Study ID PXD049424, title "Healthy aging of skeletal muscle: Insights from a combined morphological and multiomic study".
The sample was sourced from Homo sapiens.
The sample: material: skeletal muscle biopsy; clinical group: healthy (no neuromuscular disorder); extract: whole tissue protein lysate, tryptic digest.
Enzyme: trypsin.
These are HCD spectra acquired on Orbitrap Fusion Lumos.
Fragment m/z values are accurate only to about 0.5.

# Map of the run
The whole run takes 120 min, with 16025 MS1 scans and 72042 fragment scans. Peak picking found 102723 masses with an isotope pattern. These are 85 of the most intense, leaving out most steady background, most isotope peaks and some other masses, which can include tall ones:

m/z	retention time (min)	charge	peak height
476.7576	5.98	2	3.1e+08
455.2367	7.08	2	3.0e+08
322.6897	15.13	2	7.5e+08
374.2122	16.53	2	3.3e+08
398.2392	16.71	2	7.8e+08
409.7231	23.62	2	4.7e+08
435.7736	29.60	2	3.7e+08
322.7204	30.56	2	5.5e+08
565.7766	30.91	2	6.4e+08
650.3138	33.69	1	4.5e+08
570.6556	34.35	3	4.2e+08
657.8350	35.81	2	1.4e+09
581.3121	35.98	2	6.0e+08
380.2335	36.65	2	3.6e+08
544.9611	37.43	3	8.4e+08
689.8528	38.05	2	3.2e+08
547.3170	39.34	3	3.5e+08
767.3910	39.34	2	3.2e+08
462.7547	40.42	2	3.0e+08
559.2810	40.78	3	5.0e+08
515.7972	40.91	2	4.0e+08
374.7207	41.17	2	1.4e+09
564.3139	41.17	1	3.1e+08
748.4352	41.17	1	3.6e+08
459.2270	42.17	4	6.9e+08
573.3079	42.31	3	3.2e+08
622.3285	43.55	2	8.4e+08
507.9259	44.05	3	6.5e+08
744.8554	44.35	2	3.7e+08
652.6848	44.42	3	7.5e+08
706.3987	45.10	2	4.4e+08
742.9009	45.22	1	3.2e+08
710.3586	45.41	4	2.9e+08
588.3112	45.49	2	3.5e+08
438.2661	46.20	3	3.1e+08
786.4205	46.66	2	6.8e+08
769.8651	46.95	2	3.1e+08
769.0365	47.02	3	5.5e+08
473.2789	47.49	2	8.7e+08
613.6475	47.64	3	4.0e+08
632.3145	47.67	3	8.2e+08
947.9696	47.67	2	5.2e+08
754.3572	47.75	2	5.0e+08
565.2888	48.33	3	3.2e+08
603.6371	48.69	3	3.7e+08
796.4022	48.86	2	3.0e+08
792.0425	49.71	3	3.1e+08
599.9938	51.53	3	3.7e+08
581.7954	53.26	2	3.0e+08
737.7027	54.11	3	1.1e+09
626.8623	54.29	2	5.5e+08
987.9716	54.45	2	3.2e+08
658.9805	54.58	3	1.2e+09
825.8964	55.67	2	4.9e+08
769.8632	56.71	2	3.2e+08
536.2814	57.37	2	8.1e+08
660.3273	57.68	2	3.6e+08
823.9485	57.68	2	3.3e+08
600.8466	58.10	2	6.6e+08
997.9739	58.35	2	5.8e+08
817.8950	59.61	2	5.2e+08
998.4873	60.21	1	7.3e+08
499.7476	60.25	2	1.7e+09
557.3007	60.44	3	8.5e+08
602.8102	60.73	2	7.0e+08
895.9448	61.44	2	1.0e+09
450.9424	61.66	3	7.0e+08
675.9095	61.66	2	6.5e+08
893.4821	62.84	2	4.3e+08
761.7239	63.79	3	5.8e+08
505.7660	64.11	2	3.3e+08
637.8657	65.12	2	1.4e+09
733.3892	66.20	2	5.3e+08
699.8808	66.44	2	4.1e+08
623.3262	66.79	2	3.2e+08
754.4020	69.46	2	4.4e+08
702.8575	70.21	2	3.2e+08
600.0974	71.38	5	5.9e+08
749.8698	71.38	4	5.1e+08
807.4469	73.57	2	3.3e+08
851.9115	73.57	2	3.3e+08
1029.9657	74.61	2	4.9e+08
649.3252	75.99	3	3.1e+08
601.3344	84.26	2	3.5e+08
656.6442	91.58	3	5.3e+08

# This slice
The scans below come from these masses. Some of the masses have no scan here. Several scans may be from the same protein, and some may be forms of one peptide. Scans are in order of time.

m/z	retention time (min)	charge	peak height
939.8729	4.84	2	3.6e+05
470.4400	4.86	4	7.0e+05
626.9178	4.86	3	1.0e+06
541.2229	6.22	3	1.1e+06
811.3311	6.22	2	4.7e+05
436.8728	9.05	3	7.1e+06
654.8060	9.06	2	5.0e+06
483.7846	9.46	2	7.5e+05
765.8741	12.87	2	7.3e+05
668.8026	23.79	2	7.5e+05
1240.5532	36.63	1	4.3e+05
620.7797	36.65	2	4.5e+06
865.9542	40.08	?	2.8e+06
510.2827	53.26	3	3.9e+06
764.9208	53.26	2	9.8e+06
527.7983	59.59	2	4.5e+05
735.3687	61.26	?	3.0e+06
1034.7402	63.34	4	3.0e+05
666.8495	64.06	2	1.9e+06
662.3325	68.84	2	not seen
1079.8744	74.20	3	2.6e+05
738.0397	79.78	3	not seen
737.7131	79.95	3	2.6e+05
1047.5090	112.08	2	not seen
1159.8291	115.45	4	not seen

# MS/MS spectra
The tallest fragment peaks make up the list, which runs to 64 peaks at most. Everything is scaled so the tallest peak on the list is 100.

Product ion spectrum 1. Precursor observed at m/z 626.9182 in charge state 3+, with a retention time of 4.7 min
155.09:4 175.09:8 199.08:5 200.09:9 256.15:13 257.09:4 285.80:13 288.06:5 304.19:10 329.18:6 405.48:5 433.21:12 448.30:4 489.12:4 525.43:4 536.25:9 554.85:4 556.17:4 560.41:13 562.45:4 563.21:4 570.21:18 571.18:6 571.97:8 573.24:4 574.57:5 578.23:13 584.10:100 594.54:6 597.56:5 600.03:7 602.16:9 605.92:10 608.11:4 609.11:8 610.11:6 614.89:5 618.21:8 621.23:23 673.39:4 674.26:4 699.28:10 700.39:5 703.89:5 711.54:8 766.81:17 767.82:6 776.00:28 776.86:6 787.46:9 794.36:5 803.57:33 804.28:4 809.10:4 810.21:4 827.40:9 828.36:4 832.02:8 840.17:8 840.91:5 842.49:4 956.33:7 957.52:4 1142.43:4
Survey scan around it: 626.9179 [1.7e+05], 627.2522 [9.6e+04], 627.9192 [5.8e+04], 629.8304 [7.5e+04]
Top hit: AKEC(+305.07)WEQEHEER
P(correct): 0.90
Annotation: 175.09 is y1 | 200.09 is b2 | 285.80 is y4^2+ | 304.19 is y2 | 329.18 is b3 | 433.21 is y3 | 570.21 is y4 | 571.18 is y4 M+1 | 571.97 is y8^2+ | 621.23 is prec-18^3+ | 699.28 is y5 | 700.39 is y5 M+1 | 766.81 is y9-18^2+ | 776.00 is y9^2+ | 827.40 is y6 | 828.36 is y6 M+1 | 840.17 is y10^2+ | 956.33 is y7 | 957.52 is y7 M+1 | 1142.43 is y8

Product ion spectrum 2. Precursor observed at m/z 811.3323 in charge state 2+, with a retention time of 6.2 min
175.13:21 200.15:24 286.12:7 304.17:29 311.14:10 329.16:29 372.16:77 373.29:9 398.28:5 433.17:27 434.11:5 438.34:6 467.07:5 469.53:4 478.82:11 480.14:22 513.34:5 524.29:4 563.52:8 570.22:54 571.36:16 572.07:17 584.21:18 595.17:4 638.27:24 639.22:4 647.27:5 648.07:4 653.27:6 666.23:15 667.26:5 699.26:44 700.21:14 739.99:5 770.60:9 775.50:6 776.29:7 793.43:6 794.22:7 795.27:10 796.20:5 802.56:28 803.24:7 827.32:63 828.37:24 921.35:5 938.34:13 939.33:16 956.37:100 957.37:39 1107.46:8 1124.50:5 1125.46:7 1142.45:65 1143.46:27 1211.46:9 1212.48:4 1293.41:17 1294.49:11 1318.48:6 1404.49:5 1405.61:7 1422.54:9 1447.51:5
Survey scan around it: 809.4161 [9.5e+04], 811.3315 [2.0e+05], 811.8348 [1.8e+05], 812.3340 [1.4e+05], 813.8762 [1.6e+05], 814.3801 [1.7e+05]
Compared with scan 1, this peptide measures about 257.08 Da lighter. The peaks in common include that scan's y1, y2, y3, y4, y5, y6, y7 and y8. Moved by the same mass, divided by the ion's charge: scan 1's y9^2+ to 647.27.
Top hit: AKEC(+47.98)WEQEHEER
P(correct): 0.90
Annotation: 175.13 is y1 | 200.15 is b2 | 286.12 is y2-18 | 304.17 is y2 | 311.14 is b3-18 | 329.16 is b3 | 433.17 is y3 | 434.11 is y3 M+1 | 478.82 is y7^2+ | 480.14 is b4 | 570.22 is y4 | 571.36 is y4 M+1 | 595.17 is b9^2+ | 638.27 is a5 | 647.27 is y9^2+ | 666.23 is b5 | 667.26 is b5 M+1 | 699.26 is y5 | 700.21 is y5 M+1 | 776.29 is y11^2+ | 795.27 is b6 | 796.20 is b6 M+1 | 802.56 is prec-18^2+ | 827.32 is y6 | 828.37 is y6 M+1 | 938.34 is y7-18 | 939.33 is y7-17 | 956.37 is y7 | 957.37 is y7 M+1 | 1124.50 is y8-18 | 1125.46 is y8-17 | 1142.45 is y8 | 1143.46 is y8 M+1 | 1293.41 is y9 | 1294.49 is y9 M+1 | 1318.48 is b10 | 1404.49 is y10-18 | 1422.54 is y10 | 1447.51 is b11

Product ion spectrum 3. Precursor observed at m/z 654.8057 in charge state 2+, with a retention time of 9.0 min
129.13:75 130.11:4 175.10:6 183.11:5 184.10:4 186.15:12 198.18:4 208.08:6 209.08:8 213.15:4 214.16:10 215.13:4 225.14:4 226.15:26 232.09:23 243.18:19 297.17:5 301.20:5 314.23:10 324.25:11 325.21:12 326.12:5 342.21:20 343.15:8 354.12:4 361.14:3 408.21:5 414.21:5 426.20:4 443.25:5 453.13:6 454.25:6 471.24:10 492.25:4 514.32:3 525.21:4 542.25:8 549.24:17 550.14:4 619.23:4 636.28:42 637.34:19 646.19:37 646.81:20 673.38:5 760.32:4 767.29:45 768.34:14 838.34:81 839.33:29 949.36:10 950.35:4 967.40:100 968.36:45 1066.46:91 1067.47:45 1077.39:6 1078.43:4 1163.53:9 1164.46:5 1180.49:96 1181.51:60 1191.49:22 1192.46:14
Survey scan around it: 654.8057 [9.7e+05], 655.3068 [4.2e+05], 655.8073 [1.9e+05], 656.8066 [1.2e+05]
Top hit: KNVEAMSGMEGR
P(correct): 0.99
Annotation: 175.10 is y1 | 214.16 is y2-18 | 225.14 is b2-18 | 226.15 is b2-17 | 232.09 is y2 | 243.18 is b2 | 314.23 is a3 | 324.25 is b3-18 | 325.21 is b3-17 | 342.21 is b3 | 361.14 is y3 | 443.25 is a4 | 453.13 is b4-18 | 454.25 is b4-17 | 471.24 is b4 | 492.25 is y4 | 514.32 is a5 | 525.21 is b5-17 | 542.25 is b5 | 549.24 is y5 | 550.14 is y5 M+1 | 619.23 is y6-17 | 636.28 is y6 | 637.34 is y6 M+1 | 646.19 is prec-18^2+ | 673.38 is b6 | 760.32 is b7 | 767.29 is y7 | 768.34 is y7 M+1 | 838.34 is y8 | 839.33 is y8 M+1 | 949.36 is y9-18 | 967.40 is y9 | 968.36 is y9 M+1 | 1066.46 is y10 | 1067.47 is y10 M+1 | 1077.39 is b10 | 1078.43 is b10 M+1 | 1163.53 is y11-17 | 1164.46 is y11-17 M+1 | 1180.49 is y11 | 1181.51 is y11 M+1

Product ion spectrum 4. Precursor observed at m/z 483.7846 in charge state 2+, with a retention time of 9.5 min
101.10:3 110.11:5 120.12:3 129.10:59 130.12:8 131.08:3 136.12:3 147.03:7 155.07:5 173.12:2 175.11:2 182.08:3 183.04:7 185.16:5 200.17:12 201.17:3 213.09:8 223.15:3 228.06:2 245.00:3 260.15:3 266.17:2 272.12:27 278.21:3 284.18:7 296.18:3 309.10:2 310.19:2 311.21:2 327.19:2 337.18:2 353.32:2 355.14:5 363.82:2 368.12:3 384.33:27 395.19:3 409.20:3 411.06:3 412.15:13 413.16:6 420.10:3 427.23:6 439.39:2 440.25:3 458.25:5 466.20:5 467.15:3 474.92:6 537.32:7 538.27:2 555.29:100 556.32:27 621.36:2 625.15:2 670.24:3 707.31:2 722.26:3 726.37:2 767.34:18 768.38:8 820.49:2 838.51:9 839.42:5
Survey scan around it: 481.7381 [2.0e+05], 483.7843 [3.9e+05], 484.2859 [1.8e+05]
Top hit: KAPDPPTLK
P(correct): 0.99
Annotation: 101.10 is a1 | 129.10 is y1-18 | 147.03 is y1 | 182.08 is b2-18 | 183.04 is b2-17 | 200.17 is b2 | 260.15 is y2 | 384.33 is y7^2+ | 395.19 is b4-17 | 412.15 is b4 | 440.25 is y4-18 | 458.25 is y4 | 537.32 is y5-18 | 555.29 is y5 | 556.32 is y5 M+1 | 670.24 is y6 | 707.31 is b7 | 767.34 is y7 | 768.38 is y7 M+1 | 838.51 is y8 | 839.42 is y8 M+1

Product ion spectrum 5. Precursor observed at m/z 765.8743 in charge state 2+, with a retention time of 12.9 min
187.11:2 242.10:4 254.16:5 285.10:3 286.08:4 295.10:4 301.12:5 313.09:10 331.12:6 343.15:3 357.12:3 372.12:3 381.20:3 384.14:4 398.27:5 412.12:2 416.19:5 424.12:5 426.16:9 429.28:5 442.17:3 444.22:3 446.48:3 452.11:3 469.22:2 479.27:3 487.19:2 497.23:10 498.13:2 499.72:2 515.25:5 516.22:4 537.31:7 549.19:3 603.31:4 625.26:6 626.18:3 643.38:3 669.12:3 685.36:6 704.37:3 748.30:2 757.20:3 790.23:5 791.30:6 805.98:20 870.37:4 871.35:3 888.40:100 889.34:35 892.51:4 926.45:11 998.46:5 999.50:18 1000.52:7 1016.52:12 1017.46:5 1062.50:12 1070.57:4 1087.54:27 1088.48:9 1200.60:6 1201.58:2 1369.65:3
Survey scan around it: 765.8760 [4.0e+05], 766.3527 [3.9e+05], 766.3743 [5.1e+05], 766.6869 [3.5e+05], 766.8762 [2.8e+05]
Top hit: GDGTLAQPSTSSQGPK
P(correct): 0.99
Annotation: 301.12 is y3 | 313.09 is b4-18 | 331.12 is b4 | 412.12 is y4-17 | 416.19 is a5 | 426.16 is b5-18 | 429.28 is y4 | 444.22 is b5 | 487.19 is a6 | 497.23 is b6-18 | 498.13 is b6-18 M+1 | 515.25 is b6 | 516.22 is y5 | 603.31 is y6 | 625.26 is b7-18 | 643.38 is b7 | 704.37 is y7 | 791.30 is y8 | 870.37 is y9-18 | 888.40 is y9 | 889.34 is y9 M+1 | 999.50 is y10-17 | 1000.52 is y10-17 M+1 | 1016.52 is y10 | 1017.46 is y10 M+1 | 1070.57 is y11-17 | 1087.54 is y11 | 1088.48 is y11 M+1 | 1200.60 is y12 | 1201.58 is y12 M+1

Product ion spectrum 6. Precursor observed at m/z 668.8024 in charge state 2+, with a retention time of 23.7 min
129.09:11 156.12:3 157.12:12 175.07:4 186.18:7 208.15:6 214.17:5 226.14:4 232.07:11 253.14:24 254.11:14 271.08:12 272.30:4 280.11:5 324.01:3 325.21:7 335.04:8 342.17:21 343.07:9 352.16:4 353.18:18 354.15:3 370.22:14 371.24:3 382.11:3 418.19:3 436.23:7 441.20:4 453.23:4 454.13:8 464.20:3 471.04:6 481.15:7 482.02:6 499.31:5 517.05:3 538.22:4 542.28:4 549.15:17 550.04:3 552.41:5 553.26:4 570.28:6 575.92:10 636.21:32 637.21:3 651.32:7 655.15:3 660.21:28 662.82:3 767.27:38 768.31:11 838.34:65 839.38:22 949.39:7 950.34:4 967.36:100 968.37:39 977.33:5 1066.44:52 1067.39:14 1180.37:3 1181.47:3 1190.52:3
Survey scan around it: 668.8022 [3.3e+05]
Relative to scan 3, this peptide measures about 27.99 Da heavier. Shared peaks include scan 3's y1, y2, y5, y6, y7, y8, y9 and y10. Moved by the same mass: scan 3's b2 to 271.08, b3 to 370.22, b4 to 499.31, b5 to 570.28.
Top hit: (+27.99)-KNVEAMSGMEGR
P(correct): 0.85
Alternatives: K(+27.99)NVEAMSGMEGR (0.05)
Same sequence; the site is what is uncertain.
Annotation under the best match: 129.09 is a1 | 157.12 is b1 | 175.07 is y1 | 214.17 is y2-18 | 232.07 is y2 | 253.14 is b2-18 | 271.08 is b2 | 342.17 is a3 | 352.16 is b3-18 | 353.18 is b3-17 | 354.15 is b3-17 M+1 | 370.22 is b3 | 371.24 is b3 M+1 | 481.15 is b4-18 | 499.31 is b4 | 542.28 is a5 | 549.15 is y5 | 550.04 is y5 M+1 | 570.28 is b5 | 636.21 is y6 | 637.21 is y6 M+1 | 767.27 is y7 | 768.31 is y7 M+1 | 838.34 is y8 | 839.38 is y8 M+1 | 949.39 is y9-18 | 967.36 is y9 | 968.37 is y9 M+1 | 1066.44 is y10 | 1067.39 is y10 M+1

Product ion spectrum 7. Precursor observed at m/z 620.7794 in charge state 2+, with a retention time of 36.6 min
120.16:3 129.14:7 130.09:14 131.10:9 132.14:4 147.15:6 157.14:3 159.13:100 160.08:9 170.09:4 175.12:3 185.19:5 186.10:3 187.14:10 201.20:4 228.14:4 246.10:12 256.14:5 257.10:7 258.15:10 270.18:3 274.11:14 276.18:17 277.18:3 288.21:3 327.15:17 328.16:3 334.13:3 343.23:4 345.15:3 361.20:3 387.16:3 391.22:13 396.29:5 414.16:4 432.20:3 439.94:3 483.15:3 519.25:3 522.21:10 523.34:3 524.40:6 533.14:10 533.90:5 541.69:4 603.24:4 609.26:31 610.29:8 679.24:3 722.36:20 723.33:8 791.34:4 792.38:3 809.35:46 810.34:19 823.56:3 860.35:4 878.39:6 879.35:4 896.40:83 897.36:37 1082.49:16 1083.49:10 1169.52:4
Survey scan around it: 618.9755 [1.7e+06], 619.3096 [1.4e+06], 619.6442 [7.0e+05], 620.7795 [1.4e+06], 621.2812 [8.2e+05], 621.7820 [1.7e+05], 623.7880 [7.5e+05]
Top hit: ASWSSLSMDEK
P(correct): 0.99
Annotation: 129.14 is y1-18 | 130.09 is y1-17 | 147.15 is y1 | 258.15 is y2-18 | 276.18 is y2 | 327.15 is b3-18 | 345.15 is b3 | 391.22 is y3 | 414.16 is b4-18 | 432.20 is b4 | 519.25 is b5 | 522.21 is y4 | 523.34 is y4 M+1 | 609.26 is y5 | 610.29 is y5 M+1 | 722.36 is y6 | 723.33 is y6 M+1 | 791.34 is y7-18 | 809.35 is y7 | 810.34 is y7 M+1 | 878.39 is y8-18 | 896.40 is y8 | 897.36 is y8 M+1 | 1082.49 is y9 | 1083.49 is y9 M+1 | 1169.52 is y10

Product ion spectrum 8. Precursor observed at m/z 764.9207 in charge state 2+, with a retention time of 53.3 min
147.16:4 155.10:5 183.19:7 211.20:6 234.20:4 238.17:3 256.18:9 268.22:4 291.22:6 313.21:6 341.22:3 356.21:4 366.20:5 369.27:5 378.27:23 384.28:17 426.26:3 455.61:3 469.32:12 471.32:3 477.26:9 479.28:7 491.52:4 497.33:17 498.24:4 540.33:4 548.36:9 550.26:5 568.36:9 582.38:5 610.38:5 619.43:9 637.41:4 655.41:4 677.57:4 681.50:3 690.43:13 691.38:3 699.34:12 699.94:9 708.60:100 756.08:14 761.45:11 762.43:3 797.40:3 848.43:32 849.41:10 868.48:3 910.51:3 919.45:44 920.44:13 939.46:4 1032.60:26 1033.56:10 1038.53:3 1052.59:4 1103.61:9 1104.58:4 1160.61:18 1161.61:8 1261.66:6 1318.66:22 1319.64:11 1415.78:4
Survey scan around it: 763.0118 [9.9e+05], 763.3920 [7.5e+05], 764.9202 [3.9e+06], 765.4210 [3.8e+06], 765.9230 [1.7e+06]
Top hit: IPGTGALASAAAAVSGSK
P(correct): 0.99
Annotation: 147.16 is y1 | 183.19 is a2 | 211.20 is b2 | 234.20 is y2 | 268.22 is b3 | 291.22 is y3 | 341.22 is a4 | 369.27 is b4 | 378.27 is y4 | 426.26 is b5 | 469.32 is a6 | 477.26 is y5 | 479.28 is b6-18 | 497.33 is b6 | 498.24 is b6 M+1 | 548.36 is y6 | 582.38 is a7 | 610.38 is b7 | 619.43 is y7 | 681.50 is b8 | 690.43 is y8 | 691.38 is y8 M+1 | 708.60 is y17^2+ | 756.08 is prec-18^2+ | 761.45 is y9 | 762.43 is y9 M+1 | 848.43 is y10 | 849.41 is y10 M+1 | 910.51 is b11 | 919.45 is y11 | 920.44 is y11 M+1 | 1032.60 is y12 | 1033.56 is y12 M+1 | 1052.59 is b13 | 1103.61 is y13 | 1104.58 is y13 M+1 | 1160.61 is y14 | 1161.61 is y14 M+1 | 1261.66 is y15 | 1318.66 is y16 | 1319.64 is y16 M+1 | 1415.78 is y17

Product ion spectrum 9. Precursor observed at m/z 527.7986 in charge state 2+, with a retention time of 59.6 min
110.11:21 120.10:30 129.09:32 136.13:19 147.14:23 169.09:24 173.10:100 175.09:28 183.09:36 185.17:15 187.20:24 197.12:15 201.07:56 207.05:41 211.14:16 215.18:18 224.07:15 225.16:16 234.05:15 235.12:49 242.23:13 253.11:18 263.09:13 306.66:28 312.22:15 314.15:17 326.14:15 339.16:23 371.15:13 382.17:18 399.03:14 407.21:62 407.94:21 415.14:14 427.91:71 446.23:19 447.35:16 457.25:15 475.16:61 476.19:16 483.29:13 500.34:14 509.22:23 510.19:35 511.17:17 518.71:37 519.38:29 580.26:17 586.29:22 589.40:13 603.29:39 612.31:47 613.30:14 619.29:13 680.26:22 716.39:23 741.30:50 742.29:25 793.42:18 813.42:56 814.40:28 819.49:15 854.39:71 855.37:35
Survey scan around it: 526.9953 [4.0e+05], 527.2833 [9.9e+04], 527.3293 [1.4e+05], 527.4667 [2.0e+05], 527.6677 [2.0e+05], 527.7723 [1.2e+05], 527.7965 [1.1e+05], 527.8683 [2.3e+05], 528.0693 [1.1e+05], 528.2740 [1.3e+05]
Top hit: (+27.99)-VNPIQGLASK
P(correct): 0.80
Alternatives: other (0.20)
Annotation: 129.09 is y1-18 | 147.14 is y1 | 224.07 is b2-18 | 225.16 is b2-17 | 234.05 is y2 | 242.23 is b2 | 339.16 is b3 | 407.21 is y8^2+ | 457.25 is y5-18 | 475.16 is y5 | 476.19 is y5 M+1 | 518.71 is prec-18^2+ | 580.26 is b5 | 586.29 is y6-17 | 603.29 is y6 | 619.29 is b6-18 | 716.39 is y7 | 813.42 is y8 | 814.40 is y8 M+1

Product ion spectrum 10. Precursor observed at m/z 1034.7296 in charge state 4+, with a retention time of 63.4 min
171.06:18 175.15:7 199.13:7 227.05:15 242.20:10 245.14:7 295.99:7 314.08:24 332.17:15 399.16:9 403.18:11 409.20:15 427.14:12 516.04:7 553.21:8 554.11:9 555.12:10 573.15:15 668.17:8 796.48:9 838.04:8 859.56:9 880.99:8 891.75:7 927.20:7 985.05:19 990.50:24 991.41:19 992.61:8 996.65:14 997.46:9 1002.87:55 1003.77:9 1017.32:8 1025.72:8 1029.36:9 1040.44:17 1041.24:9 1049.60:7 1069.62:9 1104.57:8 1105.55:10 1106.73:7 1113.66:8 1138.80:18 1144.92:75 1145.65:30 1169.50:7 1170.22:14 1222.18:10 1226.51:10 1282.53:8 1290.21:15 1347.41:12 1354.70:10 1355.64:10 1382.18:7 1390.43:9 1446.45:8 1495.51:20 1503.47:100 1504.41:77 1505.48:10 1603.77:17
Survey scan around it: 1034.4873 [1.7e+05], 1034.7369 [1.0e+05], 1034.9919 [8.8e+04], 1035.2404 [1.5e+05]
Top hit: AVASEDMPESLPEAEQLLQQ(+0.98)HAGIKDEIDGHQDSYQR
P(correct): 0.60
Alternatives: AVASEDMPESLPEAEQLLQ(+0.98)QHAGIKDEIDGHQDSYQR (0.20); AVASEDMPESLPEAEQLLQQHAGIKDEIDGHQDSYQR via the M+1 peak (0.05)
Annotation under the best match: 171.06 is b2 | 175.15 is y1 | 242.20 is b3 | 553.21 is y4 | 555.12 is b6-18 | 573.15 is b6 | 668.17 is y5 | 796.48 is y6 | 880.99 is y15^2+ | 985.05 is y17^2+ | 990.50 is y8 | 1002.87 is y26^3+ | 1017.32 is b10 | 1040.44 is y18-18^2+ or y27^3+ | 1069.62 is y28^3+ | 1104.57 is y19-18^2+ | 1105.55 is y9 | 1106.73 is y9 M+1 | 1113.66 is y19^2+ | 1144.92 is y30^3+ | 1170.22 is y20^2+ | 1226.51 is y21^2+ | 1347.41 is y11 | 1390.43 is y24^2+ | 1503.47 is y26^2+ | 1603.77 is y28^2+

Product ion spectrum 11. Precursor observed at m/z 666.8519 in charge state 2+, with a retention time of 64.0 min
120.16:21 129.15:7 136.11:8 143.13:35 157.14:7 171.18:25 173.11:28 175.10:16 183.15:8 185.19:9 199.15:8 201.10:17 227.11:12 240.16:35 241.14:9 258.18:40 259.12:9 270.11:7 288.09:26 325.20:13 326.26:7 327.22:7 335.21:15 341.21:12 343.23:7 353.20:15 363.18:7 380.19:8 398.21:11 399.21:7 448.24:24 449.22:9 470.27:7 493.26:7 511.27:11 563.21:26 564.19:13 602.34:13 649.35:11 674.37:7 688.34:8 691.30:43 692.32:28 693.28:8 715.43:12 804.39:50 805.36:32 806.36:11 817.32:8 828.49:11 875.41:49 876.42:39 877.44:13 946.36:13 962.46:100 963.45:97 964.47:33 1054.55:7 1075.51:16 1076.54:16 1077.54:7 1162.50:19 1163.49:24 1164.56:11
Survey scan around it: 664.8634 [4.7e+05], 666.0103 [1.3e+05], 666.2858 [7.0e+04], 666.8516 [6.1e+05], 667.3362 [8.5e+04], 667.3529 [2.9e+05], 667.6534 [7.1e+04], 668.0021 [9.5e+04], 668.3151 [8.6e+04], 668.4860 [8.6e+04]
Top hit: GLSLSALQDLC(+57.02)R
P(correct): 0.99
Annotation: 143.13 is a2 | 157.14 is y1-18 | 171.18 is b2 | 175.10 is y1 | 240.16 is b3-18 | 258.18 is b3 | 335.21 is y2 | 343.23 is a4 | 353.20 is b4-18 | 448.24 is y3 | 449.22 is y3 M+1 | 511.27 is b6-18 | 563.21 is y4 | 674.37 is y5-17 | 691.30 is y5 | 804.39 is y6 | 805.36 is y6 M+1 | 875.41 is y7 | 962.46 is y8 | 1075.51 is y9 | 1162.50 is y10

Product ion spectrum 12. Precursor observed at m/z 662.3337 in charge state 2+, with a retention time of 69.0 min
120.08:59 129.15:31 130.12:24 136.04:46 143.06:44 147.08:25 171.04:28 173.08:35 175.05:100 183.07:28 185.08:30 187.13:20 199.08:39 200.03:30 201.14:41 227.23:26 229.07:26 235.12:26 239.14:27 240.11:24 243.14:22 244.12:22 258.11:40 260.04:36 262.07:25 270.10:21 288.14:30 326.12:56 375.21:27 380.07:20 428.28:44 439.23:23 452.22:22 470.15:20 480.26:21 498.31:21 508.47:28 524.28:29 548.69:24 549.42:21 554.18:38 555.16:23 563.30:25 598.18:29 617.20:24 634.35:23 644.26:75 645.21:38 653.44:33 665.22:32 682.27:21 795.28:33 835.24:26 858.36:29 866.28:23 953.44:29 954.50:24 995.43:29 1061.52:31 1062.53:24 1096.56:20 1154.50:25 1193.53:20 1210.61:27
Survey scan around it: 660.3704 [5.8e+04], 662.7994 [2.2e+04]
Relative to scan 11, this peptide measures about 9.04 Da lighter. Recurring here: scan 11's b2, b3 and y1. Shifted by that mass: that scan's y2 to 326.12, y3 to 439.23, y4 to 554.18, y5 to 682.27, y6 to 795.28.
Top hit: GLSLSALQDLC(+47.98)R
P(correct): 0.90
Annotation: 143.06 is a2 | 171.04 is b2 | 175.05 is y1 | 258.11 is b3 | 326.12 is y2 | 439.23 is y3 | 554.18 is y4 | 653.44 is prec-18^2+ | 665.22 is y5-17 | 682.27 is y5 | 795.28 is y6 | 866.28 is y7 | 953.44 is y8

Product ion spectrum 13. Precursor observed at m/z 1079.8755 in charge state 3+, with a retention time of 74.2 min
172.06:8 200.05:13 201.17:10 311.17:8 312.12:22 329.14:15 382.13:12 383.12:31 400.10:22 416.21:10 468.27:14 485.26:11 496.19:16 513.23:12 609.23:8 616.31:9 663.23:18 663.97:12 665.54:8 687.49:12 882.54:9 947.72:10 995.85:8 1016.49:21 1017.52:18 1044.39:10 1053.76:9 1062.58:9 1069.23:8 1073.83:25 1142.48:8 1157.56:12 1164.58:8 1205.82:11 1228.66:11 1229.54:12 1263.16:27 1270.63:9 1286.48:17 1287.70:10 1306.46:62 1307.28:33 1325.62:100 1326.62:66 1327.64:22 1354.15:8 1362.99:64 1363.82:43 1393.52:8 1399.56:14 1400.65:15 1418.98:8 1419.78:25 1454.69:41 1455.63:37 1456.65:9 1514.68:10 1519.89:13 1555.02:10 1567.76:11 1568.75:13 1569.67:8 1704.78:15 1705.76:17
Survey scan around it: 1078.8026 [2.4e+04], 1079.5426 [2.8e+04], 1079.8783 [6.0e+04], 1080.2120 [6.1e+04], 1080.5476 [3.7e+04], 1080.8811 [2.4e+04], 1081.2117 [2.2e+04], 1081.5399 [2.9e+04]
Top hit: QAEAILSNQEYTLAHLEPPDSLEAAEAGIR via the M+1 peak
P(correct): 0.40
Alternatives: QAEAILSN(+0.98)QEYTLAHLEPPDSLEAAEAGIR (0.20); QAEAILSNQ(+0.98)EYTLAHLEPPDSLEAAEAGIR (0.10); other (0.30)
Annotation under the best match: 172.06 is a2 | 200.05 is b2 | 311.17 is b3-18 | 312.12 is b3-17 | 329.14 is b3 | 382.13 is b4-18 | 383.12 is b4-17 | 400.10 is b4 | 416.21 is y4 | 485.26 is a5 | 496.19 is b5-17 | 513.23 is b5 | 609.23 is b6-17 | 616.31 is y6 | 1016.49 is y10 | 1053.76 is b19^2+ | 1073.83 is prec-18^3+ | 1205.82 is y22^2+ | 1228.66 is y12 | 1229.54 is b11-18 | 1306.46 is y24^2+ | 1325.62 is y13 | 1326.62 is y13 M+1 | 1362.99 is y25^2+ | 1418.98 is y26^2+ | 1454.69 is y14 | 1455.63 is y14 M+1 | 1514.68 is b14-18 | 1555.02 is y29^2+ | 1567.76 is y15 | 1704.78 is y16 | 1705.76 is y16 M+1

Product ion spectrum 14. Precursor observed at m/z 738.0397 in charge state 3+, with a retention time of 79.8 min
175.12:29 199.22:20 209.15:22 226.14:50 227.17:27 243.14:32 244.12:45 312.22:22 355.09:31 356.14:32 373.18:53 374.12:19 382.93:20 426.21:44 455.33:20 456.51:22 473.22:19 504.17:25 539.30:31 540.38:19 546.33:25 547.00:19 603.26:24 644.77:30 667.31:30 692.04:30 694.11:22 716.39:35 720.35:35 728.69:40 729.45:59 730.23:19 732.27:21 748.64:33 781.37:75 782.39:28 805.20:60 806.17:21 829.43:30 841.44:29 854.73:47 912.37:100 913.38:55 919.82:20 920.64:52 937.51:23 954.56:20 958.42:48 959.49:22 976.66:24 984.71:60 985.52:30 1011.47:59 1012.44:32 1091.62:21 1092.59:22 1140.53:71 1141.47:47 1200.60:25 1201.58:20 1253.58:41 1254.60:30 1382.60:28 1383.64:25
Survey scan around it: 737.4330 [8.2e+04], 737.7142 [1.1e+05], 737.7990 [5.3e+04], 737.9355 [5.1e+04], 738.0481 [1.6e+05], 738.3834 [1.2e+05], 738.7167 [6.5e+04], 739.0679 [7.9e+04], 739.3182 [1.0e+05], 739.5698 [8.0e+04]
Top hit: DKEMVLLEIEVMN(+0.98)QLNHR
P(correct): 0.40
Alternatives: DKEMVLLEIEVMNQLNHR via the M+1 peak (0.15); other (0.45)
Deamidation and a 13C precursor both add about 1 Da.
Annotation under the best match: 175.12 is y1 | 226.14 is b2-18 | 244.12 is b2 | 312.22 is y2 | 356.14 is b3-17 | 373.18 is b3 | 374.12 is b3 M+1 | 426.21 is y3 | 504.17 is b4 | 539.30 is y4 | 603.26 is b5 | 667.31 is y5 | 716.39 is b6 | 732.27 is prec-18^3+ | 748.64 is y12^2+ | 782.39 is y6 | 805.20 is y13^2+ | 829.43 is b7 | 854.73 is y14^2+ | 913.38 is y7 | 920.64 is y15^2+ | 958.42 is b8 | 959.49 is b8 M+1 | 1200.60 is b10 | 1201.58 is b10 M+1

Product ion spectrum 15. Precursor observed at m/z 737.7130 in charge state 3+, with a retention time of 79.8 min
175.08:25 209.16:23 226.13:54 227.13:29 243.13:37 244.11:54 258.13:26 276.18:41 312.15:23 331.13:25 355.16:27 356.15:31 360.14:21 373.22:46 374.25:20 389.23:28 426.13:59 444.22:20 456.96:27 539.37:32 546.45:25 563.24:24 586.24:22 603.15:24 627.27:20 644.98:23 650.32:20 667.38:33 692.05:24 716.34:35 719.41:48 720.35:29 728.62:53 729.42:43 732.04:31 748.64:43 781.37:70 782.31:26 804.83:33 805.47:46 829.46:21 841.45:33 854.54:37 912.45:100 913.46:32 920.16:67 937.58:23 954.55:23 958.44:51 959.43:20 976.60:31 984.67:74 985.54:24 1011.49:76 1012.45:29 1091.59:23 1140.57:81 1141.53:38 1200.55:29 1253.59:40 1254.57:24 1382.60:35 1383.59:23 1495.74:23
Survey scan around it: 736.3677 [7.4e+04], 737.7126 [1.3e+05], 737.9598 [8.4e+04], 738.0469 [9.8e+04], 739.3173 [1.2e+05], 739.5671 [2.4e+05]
Top hit: DKEMVLLEIEVMNQLNHR
P(correct): 0.99
Annotation: 175.08 is y1 | 226.13 is b2-18 | 244.11 is b2 | 312.15 is y2 | 355.16 is b3-18 | 356.15 is b3-17 | 373.22 is b3 | 426.13 is y3 | 456.96 is y7^2+ | 539.37 is y4 | 586.24 is b5-17 | 603.15 is b5 | 627.27 is y10^2+ | 650.32 is b11^2+ or y5-17 | 667.38 is y5 | 692.05 is y11^2+ | 716.34 is b6 | 732.04 is prec-18^3+ | 748.64 is y12^2+ | 781.37 is y6 | 782.31 is y6 M+1 | 804.83 is y13^2+ | 829.46 is b7 | 854.54 is y14^2+ | 912.45 is y7 | 913.46 is y7 M+1 | 920.16 is y15^2+ | 958.44 is b8 | 959.43 is b8 M+1 | 984.67 is y16^2+ | 1011.49 is y8 | 1012.45 is y8 M+1 | 1140.57 is y9 | 1141.53 is y9 M+1 | 1200.55 is b10 | 1253.59 is y10 | 1254.57 is y10 M+1 | 1382.60 is y11 | 1383.59 is y11 M+1 | 1495.74 is y12

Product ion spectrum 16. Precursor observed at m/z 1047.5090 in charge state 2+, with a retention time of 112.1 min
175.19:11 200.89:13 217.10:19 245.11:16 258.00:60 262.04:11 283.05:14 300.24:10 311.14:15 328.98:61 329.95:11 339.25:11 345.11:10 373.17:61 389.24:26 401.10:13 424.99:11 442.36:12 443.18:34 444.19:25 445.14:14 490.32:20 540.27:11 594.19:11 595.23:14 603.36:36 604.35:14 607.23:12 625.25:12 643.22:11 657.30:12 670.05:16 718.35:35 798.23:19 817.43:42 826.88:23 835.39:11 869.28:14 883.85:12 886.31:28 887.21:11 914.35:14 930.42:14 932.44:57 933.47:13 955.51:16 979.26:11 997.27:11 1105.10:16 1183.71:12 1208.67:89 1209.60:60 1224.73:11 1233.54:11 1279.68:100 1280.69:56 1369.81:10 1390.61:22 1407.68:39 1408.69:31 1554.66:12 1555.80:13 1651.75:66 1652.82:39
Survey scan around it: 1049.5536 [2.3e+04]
Top hit: (+27.99)-GDGANPFQAYLDVDLTLTR
P(correct): 0.65
Alternatives: other (0.35)
Annotation: 175.19 is y1 | 200.89 is b2 | 258.00 is b3 | 311.14 is b4-18 | 328.98 is b4 | 389.24 is y3 | 443.18 is b5 | 490.32 is y4 | 540.27 is b6 | 603.36 is y5 | 604.35 is y5 M+1 | 670.05 is b7-17 | 718.35 is y6 | 798.23 is b8-17 | 817.43 is y7 | 826.88 is y14^2+ | 869.28 is b9-17 | 886.31 is b9 | 887.21 is b9 M+1 | 914.35 is y8-18 | 932.44 is y8 | 933.47 is y8 M+1 | 1208.67 is y10 | 1209.60 is y10 M+1 | 1279.68 is y11 | 1280.69 is y11 M+1 | 1390.61 is y12-17 | 1407.68 is y12 | 1408.69 is y12 M+1 | 1554.66 is y13 | 1555.80 is y13 M+1 | 1651.75 is y14 | 1652.82 is y14 M+1

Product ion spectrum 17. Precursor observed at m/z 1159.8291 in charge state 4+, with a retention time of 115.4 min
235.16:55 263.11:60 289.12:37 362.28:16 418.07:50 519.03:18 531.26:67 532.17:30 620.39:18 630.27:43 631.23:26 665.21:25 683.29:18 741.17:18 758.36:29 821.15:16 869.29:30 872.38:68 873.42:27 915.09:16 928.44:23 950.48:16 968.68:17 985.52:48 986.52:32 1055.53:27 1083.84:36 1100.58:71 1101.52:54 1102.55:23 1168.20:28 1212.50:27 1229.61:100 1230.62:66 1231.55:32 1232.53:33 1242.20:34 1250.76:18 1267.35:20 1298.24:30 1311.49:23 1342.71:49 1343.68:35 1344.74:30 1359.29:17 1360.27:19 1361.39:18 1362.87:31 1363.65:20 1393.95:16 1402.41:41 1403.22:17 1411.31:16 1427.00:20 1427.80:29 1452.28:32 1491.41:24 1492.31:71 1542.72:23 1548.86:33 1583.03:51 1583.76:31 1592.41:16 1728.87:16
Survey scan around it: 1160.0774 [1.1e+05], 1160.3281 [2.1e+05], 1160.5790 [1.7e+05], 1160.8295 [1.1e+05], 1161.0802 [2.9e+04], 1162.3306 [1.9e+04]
Top hit: VYVSSFWPQEYKPDTHQELFLQEEISLLEDLNQVIENR
P(correct): 0.99
Annotation: 235.16 is a2 | 263.11 is b2 | 289.12 is y2 | 362.28 is b3 | 418.07 is y3 | 531.26 is y4 | 532.17 is y4 M+1 | 630.27 is y5 | 665.21 is b6-18 | 683.29 is b6 | 758.36 is y6 | 869.29 is b7 | 872.38 is y7 | 873.42 is y7 M+1 | 985.52 is y8 | 986.52 is y8 M+1 | 1100.58 is y9 | 1101.52 is y9 M+1 | 1168.20 is b19^2+ | 1229.61 is y10 | 1230.62 is y10 M+1 | 1232.53 is b20-18^2+ | 1298.24 is b21^2+ | 1342.71 is y11 | 1343.68 is y11 M+1 | 1427.00 is b23^2+ | 1491.41 is b24^2+ | 1542.72 is y13

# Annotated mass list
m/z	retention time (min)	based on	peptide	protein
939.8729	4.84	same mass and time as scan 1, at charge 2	AKEC(+305.07)WEQEHEER	TNNI1
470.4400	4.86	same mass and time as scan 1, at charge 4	AKEC(+305.07)WEQEHEER	TNNI1
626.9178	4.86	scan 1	AKEC(+305.07)WEQEHEER	TNNI1
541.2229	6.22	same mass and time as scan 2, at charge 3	AKEC(+47.98)WEQEHEER	TNNI1
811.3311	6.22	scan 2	AKEC(+47.98)WEQEHEER	TNNI1
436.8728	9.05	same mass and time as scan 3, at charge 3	KNVEAMSGMEGR	TNNI1
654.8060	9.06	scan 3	KNVEAMSGMEGR	TNNI1
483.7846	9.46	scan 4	KAPDPPTLK	MYLK2
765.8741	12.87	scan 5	GDGTLAQPSTSSQGPK	MYLK2
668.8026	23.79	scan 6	(+27.99)-KNVEAMSGMEGR (site uncertain)	TNNI1
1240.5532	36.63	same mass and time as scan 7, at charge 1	ASWSSLSMDEK	COX4I1
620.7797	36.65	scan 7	ASWSSLSMDEK	COX4I1
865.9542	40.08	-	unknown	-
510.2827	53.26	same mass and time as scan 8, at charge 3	IPGTGALASAAAAVSGSK	RTN2
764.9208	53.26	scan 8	IPGTGALASAAAAVSGSK	RTN2
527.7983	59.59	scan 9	(+27.99)-VNPIQGLASK (uncertain)	COX4I1, if the peptide is right
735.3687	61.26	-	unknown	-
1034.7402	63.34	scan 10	AVASEDMPESLPEAEQLLQQ(+0.98)HAGIKDEIDGHQDSYQR (modification uncertain)	SPTB
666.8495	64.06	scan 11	GLSLSALQDLC(+57.02)R	TNNI1
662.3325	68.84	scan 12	GLSLSALQDLC(+47.98)R	TNNI1
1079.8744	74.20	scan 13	QAEAILSNQEYTLAHLEPPDSLEAAEAGIR via the M+1 peak (only a guess)	SPTB, if the peptide is right
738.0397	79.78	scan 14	DKEMVLLEIEVMN(+0.98)QLNHR (only a guess)	MYLK2, if the peptide is right
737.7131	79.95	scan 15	DKEMVLLEIEVMNQLNHR	MYLK2
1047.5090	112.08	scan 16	(+27.99)-GDGANPFQAYLDVDLTLTR (uncertain)	RTN2, if the peptide is right
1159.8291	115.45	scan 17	VYVSSFWPQEYKPDTHQELFLQEEISLLEDLNQVIENR	SRL

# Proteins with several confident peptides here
- Scans 1, 2, 3, 6, 11 and 12: 3 peptides of Troponin I, slow skeletal muscle (TNNI1, P19237). These scans cover residues 26-37, 56-67 and 163-174 of its 187 residues.
- Scans 4, 5 and 15: 3 peptides of Myosin light chain kinase 2, skeletal/cardiac muscle (MYLK2, Q9H1R3). These scans cover residues 43-51, 62-77 and 323-340 of its 596 residues. Scan 14 may belong here too.